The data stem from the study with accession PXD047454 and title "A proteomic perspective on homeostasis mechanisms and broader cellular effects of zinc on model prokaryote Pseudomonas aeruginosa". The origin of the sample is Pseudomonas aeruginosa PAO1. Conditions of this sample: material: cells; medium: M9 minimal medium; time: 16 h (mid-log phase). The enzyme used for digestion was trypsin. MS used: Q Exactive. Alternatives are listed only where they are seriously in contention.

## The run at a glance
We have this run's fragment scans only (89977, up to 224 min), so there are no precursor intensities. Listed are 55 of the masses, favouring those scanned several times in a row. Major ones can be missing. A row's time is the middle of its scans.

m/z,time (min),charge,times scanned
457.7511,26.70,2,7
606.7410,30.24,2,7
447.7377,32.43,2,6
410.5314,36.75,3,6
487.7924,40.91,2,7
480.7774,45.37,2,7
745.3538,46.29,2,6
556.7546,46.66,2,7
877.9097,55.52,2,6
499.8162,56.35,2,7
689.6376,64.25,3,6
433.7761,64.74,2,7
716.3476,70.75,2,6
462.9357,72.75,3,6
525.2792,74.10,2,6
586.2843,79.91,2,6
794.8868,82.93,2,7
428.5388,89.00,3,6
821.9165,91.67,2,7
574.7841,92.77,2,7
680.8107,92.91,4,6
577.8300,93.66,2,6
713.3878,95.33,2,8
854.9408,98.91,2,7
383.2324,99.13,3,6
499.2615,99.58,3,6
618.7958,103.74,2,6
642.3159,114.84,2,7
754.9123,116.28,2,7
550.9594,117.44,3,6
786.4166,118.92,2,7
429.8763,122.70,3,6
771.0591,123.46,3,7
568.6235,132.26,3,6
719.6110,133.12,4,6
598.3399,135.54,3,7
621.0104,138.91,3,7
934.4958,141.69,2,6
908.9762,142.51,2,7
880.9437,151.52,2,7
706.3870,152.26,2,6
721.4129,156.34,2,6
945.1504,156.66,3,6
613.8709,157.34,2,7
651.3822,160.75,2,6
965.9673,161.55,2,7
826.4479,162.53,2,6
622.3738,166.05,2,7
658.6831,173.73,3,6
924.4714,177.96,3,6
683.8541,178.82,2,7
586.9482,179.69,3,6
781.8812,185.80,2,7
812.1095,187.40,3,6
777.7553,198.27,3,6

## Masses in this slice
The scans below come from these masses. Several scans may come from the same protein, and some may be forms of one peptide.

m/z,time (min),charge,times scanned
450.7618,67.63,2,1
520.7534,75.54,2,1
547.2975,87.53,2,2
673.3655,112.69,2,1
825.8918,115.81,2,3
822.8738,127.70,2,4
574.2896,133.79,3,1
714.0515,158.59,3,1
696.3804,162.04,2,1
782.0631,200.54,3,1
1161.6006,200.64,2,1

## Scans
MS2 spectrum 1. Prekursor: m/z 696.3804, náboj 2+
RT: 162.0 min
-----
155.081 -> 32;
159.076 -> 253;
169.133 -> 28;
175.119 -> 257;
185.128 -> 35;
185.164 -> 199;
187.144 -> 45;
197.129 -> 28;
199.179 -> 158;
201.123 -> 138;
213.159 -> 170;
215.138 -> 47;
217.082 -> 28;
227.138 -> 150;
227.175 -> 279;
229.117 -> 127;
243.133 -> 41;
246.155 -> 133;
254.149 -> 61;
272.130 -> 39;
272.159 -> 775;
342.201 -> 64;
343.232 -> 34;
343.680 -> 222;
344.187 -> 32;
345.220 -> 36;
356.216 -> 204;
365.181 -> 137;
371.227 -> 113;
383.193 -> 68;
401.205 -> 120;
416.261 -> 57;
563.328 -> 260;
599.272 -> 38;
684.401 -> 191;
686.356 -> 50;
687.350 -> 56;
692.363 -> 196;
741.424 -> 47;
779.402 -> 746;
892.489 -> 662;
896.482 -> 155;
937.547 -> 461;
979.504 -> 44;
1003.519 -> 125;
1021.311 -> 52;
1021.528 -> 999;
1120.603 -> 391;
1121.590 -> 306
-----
Ranked matches:
#1 SALVELSEFAVAR (secure, 99%)
From: Octaprenyl diphosphate synthase (ispB, Q9HVL5)
Fragment matches: b2 159.076, y1 175.119, int AL 185.128, int LV-28 185.164, int LS 201.123, int LV 213.159, int EL-28 215.138, int SE 217.082, int VE 229.117, int EL 243.133, y2 246.155, b3-18 254.149, b3 272.159, int LVE 342.201, a4 343.232, y3 345.220, b4 371.227, y4 416.261, y5 563.328, y6 692.363, y7 779.402, y8 892.489, y9-18 1003.519, y9 1021.528, y10 1120.603

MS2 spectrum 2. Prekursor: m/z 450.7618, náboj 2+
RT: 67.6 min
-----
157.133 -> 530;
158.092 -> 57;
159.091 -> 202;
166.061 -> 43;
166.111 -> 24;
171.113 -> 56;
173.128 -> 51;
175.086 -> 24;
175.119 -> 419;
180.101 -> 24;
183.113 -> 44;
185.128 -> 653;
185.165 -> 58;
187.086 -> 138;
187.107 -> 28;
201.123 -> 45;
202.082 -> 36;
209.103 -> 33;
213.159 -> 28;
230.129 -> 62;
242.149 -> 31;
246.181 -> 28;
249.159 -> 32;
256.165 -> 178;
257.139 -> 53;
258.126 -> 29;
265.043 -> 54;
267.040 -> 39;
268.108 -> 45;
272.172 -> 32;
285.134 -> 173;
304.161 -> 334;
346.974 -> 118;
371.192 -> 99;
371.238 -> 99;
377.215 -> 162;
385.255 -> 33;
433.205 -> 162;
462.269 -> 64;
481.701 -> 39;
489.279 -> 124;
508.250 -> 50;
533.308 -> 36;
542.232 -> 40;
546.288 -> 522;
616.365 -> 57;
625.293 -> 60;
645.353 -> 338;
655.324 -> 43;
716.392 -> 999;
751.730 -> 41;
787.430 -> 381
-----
Ranked matches:
#1 LAAVLEER (probable, 90%)
#2 LAAVIEER (outside chance, 10%)
Mass alone cannot separate the I and L versions.
From: Phosphoribosyl-ATP pyrophosphatase (hisE, Q9HUB6)
Fragment matches (best match): a2 157.133, y1-17 158.092, int AV 171.113, y1 175.119, b2 185.128, int VL-28 185.165, int VL 213.159, int AAV 242.149, b3 256.165, y2 304.161, y3 433.205, y4 546.288, y5 645.353, y6 716.392, y7 787.430

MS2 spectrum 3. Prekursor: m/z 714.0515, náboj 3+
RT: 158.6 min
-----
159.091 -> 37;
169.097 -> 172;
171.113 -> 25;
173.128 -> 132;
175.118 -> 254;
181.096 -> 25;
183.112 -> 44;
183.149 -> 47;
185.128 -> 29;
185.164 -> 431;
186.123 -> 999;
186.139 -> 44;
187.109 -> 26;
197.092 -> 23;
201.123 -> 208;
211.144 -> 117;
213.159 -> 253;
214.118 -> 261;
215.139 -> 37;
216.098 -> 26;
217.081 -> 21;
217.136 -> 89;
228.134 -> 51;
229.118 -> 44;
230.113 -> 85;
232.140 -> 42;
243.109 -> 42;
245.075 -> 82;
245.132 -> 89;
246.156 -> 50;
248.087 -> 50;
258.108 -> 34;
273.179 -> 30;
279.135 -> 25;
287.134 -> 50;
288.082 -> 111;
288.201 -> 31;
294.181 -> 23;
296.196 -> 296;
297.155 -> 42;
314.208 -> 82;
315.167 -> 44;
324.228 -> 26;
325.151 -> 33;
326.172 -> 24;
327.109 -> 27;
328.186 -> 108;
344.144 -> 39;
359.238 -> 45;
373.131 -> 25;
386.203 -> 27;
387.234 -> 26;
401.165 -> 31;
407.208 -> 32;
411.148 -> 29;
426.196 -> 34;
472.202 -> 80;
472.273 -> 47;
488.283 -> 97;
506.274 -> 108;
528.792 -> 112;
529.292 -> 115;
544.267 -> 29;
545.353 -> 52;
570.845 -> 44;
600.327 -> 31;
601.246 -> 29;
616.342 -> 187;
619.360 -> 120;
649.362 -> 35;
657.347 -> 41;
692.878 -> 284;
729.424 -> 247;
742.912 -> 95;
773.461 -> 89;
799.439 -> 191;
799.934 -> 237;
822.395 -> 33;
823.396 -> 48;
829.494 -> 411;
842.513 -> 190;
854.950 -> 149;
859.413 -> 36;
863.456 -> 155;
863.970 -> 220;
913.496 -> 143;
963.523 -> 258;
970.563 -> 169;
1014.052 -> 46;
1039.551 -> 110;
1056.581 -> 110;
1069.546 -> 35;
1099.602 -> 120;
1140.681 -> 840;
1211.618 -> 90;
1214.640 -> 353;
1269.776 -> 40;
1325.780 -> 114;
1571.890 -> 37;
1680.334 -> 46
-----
Ranked matches:
#1 NVGDDLAEGKPTLPLIVTMR as its M+1 isotope (probable, 90%)
From: Octaprenyl diphosphate synthase (ispB, Q9HVL5)
Fragment matches: y1 175.118, a2 186.123, b2-17 197.092, b2 214.118, y4-17(2+) 245.132, int AEG 258.108, int GDD 288.082, int IVT-18 296.196, int EGK-18 297.155, int IVT 314.208, int EGK 315.167, int LPL 324.228, int DDL 344.144, int AEGK 386.203, int GDDL 401.165, y3 407.208, y4 506.274, y10(2+) 570.845, y5 619.360, y7 829.494, y18(2+) 963.523, y10 1140.681, y12 1325.780

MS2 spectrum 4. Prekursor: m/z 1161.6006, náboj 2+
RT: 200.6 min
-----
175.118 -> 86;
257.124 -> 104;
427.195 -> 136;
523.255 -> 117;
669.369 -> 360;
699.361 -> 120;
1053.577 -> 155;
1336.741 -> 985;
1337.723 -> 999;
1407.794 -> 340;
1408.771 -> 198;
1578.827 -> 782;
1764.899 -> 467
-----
Ranked matches:
#1 STANALWGNAPSVLVGDFLYAR (probable, 90%)
From: Octaprenyl diphosphate synthase (ispB, Q9HVL5)
Fragment matches: y1 175.118, int ANA 257.124, b5-18 427.195, y5 669.369, y9 1053.577, y12 1336.741, y15 1578.827, y16 1764.899

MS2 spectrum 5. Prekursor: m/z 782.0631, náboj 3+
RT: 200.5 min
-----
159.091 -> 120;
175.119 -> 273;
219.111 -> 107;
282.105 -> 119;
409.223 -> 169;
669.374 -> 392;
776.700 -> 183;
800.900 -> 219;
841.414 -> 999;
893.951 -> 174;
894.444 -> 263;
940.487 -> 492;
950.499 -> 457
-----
Ranked matches: no confident match

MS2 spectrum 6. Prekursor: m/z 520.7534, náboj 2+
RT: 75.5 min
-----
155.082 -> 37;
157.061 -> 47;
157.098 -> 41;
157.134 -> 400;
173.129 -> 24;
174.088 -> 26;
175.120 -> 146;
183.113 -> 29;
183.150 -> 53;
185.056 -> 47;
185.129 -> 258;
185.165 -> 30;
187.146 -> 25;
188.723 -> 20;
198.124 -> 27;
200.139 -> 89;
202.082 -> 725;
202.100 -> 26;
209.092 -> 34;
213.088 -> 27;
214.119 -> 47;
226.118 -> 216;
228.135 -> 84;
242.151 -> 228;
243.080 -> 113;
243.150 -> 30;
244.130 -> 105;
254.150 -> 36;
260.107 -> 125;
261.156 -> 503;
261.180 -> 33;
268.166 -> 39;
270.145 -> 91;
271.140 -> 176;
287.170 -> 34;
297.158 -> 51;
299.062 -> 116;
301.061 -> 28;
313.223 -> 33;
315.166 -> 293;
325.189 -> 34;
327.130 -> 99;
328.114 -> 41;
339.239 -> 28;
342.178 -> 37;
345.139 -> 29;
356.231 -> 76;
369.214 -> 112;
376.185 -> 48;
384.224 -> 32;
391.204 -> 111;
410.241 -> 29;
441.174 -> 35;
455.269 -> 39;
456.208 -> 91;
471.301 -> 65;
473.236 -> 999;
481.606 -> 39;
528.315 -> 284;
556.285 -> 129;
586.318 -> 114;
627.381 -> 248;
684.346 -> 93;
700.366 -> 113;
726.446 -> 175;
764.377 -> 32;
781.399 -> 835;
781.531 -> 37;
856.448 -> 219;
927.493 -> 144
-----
Ranked matches:
#1 MQPQAFYR (uncertain, 60%)
#2 something else (uncertain, 40%)
From: Octaprenyl diphosphate synthase (ispB, Q9HVL5), if the peptide is right
Fragment matches: y1 175.120, b2-17 243.080, b2 260.107, y6(2+) 391.204, y4 556.285, y5 684.346, y6-17 764.377, y6 781.399
Probably co-isolated: IAGVNIPDNK, 2+, precursor 520.79. Ions: b2 185.129, b3 242.151, y2 261.156, y3 376.185, y4 473.236, y5 586.318, y6 700.366, y8 856.448, y9 927.493

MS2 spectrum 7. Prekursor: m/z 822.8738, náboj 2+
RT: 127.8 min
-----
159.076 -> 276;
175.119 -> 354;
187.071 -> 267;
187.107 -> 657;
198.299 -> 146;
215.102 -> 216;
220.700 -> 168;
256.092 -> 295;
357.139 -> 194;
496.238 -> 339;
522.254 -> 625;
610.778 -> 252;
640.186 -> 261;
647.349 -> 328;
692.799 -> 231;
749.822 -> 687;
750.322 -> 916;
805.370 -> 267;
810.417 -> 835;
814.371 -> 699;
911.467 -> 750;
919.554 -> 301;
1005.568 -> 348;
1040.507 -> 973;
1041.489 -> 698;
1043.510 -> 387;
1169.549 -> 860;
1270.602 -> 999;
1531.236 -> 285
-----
Ranked matches:
#1 DASTTEETYMEVIR (secure, 99%)
From: Octaprenyl diphosphate synthase (ispB, Q9HVL5)
Fragment matches: a2 159.076, y1 175.119, b2 187.071, b3-18 256.092, b4-18 357.139, y5 647.349, y6 810.417, y7 911.467, y8 1040.507, y9 1169.549, y10 1270.602

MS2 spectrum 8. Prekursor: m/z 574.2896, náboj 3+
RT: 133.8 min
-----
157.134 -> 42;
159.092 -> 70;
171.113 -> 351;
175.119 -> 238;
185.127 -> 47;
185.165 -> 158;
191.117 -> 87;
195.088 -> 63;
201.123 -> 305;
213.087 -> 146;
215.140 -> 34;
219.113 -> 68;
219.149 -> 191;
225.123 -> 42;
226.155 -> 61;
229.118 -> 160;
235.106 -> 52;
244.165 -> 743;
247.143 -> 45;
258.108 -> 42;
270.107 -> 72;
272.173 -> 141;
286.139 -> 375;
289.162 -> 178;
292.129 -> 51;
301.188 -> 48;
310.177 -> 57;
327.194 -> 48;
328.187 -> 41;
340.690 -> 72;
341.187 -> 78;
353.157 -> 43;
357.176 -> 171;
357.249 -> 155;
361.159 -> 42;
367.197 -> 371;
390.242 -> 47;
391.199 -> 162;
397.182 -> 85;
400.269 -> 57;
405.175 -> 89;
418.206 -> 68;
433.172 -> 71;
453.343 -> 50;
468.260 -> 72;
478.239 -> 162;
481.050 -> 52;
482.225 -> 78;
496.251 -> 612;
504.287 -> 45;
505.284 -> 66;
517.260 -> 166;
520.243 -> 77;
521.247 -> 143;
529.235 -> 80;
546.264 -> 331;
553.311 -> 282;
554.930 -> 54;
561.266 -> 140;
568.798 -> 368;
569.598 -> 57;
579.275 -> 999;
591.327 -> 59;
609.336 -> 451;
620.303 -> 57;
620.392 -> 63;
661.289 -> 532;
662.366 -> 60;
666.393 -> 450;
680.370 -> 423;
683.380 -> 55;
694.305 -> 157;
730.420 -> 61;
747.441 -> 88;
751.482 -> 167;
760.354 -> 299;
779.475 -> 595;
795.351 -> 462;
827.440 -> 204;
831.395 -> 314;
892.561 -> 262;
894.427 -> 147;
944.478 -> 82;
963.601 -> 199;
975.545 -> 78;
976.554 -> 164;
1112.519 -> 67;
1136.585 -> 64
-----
Ranked matches:
#1 HGTTVIAFVTDPDGYK (secure, 99%)
From: Lactoylglutathione lyase (gloA1, Q9HY85)
Fragment matches: b2 195.088, int PDG 270.107, y2 310.177, b7(2+) 340.690, y3 367.197, b4 397.182, int PDGY 433.172, a5 468.260, b5-18 478.239, y4 482.225, b5 496.251, b10-18(2+) 505.284, y9(2+) 521.247, y5-18 561.266, y5 579.275, b6-18 591.327, b6 609.336, b7-18 662.366, b7 680.370, y6 694.305, y7 795.351, b8 827.440, y8 894.427, y10 1112.519

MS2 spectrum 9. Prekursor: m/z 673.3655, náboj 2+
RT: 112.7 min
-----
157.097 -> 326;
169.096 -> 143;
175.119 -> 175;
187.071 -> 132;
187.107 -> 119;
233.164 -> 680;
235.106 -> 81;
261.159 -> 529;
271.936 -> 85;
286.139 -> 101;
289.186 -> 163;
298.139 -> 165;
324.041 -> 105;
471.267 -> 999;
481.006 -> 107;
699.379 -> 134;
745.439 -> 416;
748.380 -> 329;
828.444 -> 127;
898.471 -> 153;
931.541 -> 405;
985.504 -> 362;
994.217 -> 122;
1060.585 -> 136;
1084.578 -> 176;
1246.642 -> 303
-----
Ranked matches:
#1 VGEESVETIIAAK (secure, 99%)
From: Phosphoribosyl-ATP pyrophosphatase (hisE, Q9HUB6)
Fragment matches: b2 157.097, b3 286.139, y3 289.186, y7 745.439, y9 931.541, y10 1060.585, y12 1246.642

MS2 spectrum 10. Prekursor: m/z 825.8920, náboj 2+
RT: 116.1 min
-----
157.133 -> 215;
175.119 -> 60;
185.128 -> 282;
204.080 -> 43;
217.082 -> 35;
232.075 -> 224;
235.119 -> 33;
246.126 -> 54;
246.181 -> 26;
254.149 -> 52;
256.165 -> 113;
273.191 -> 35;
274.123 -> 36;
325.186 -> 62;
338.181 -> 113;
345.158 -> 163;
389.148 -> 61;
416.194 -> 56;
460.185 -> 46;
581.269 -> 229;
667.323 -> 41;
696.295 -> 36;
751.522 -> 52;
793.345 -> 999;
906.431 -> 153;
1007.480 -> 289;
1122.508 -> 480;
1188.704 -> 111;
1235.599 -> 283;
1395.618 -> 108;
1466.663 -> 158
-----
Ranked matches:
#1 AIAC[Carbamidomethyl]LDTLPDNEYR (secure, 99%)
From: Octaprenyl diphosphate synthase (ispB, Q9HVL5)
Fragment matches: a2 157.133, y1 175.119, b2 185.128, int AC[Carbamidomethyl]-28 204.080, int DT 217.082, int AC[Carbamidomethyl] 232.075, int C[Carbamidomethyl]L-28 246.126, b3 256.165, int C[Carbamidomethyl]L 274.123, y2 338.181, int IAC[Carbamidomethyl] 345.158, int C[Carbamidomethyl]LD 389.148, b4 416.194, int AC[Carbamidomethyl]LD 460.185, y4 581.269, y5 696.295, y6 793.345, y7 906.431, y8 1007.480, y9 1122.508, y10 1235.599, y11 1395.618, y12 1466.663

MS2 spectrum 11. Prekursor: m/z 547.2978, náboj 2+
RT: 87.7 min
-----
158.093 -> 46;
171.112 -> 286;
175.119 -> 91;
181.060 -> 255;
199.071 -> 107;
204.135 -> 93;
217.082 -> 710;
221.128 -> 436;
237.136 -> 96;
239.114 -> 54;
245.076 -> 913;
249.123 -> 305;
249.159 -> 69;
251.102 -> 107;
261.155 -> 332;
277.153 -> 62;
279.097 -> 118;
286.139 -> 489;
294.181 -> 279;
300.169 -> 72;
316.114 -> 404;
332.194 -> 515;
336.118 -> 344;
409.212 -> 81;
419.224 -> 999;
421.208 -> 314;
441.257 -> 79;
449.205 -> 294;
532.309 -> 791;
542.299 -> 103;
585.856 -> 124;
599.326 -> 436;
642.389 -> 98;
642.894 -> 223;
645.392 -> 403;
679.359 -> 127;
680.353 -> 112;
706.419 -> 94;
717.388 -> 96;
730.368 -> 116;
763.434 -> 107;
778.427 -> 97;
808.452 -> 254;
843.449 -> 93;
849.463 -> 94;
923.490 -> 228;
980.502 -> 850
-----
Ranked matches:
#1 IGDYIISAGGK (secure, 99%)
From: Octaprenyl diphosphate synthase (ispB, Q9HVL5)
Fragment matches: b2 171.112, y2 204.135, int YI-28 249.159, int DY-28 251.102, y3 261.155, int YI 277.153, int DY 279.097, b3 286.139, y4 332.194, int GDY 336.118, y5 419.224, a4 421.208, b4 449.205, y6 532.309, y7 645.392, y8 808.452, y9 923.490, y10 980.502
Probably co-isolated: DEAVHTFFK, 2+, precursor 547.27. Ions: b2 245.076, y2 294.181, b3 316.114, y4 542.299, y5 679.359, y6 778.427, y7 849.463

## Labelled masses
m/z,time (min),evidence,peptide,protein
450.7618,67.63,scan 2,LAAVLEER,hisE
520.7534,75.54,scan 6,MQPQAFYR (uncertain),"ispB, if the peptide is right"
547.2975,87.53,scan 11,IGDYIISAGGK,ispB
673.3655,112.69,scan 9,VGEESVETIIAAK,hisE
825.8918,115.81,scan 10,AIAC[Carbamidomethyl]LDTLPDNEYR,ispB
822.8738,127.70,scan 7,DASTTEETYMEVIR,ispB
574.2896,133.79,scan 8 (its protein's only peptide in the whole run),HGTTVIAFVTDPDGYK,gloA1 (rests on one peptide)
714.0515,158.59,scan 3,NVGDDLAEGKPTLPLIVTMR as its M+1 isotope,ispB
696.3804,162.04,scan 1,SALVELSEFAVAR,ispB
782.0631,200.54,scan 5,unknown,-
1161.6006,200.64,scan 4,STANALWGNAPSVLVGDFLYAR,ispB

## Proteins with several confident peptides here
- Scans 1, 3, 4, 7, 10 and 11: 6 peptides of Octaprenyl diphosphate synthase (ispB, Q9HVL5). These scans cover residues 35-45, 97-118, 155-168, 226-245 and 294-320 of its 322 residues. Scan 6 may belong here too.
- Scans 2 and 9: 2 peptides of Phosphoribosyl-ATP pyrophosphatase (hisE, Q9HUB6). These scans cover residues 8-15 and 40-52 of its 111 residues.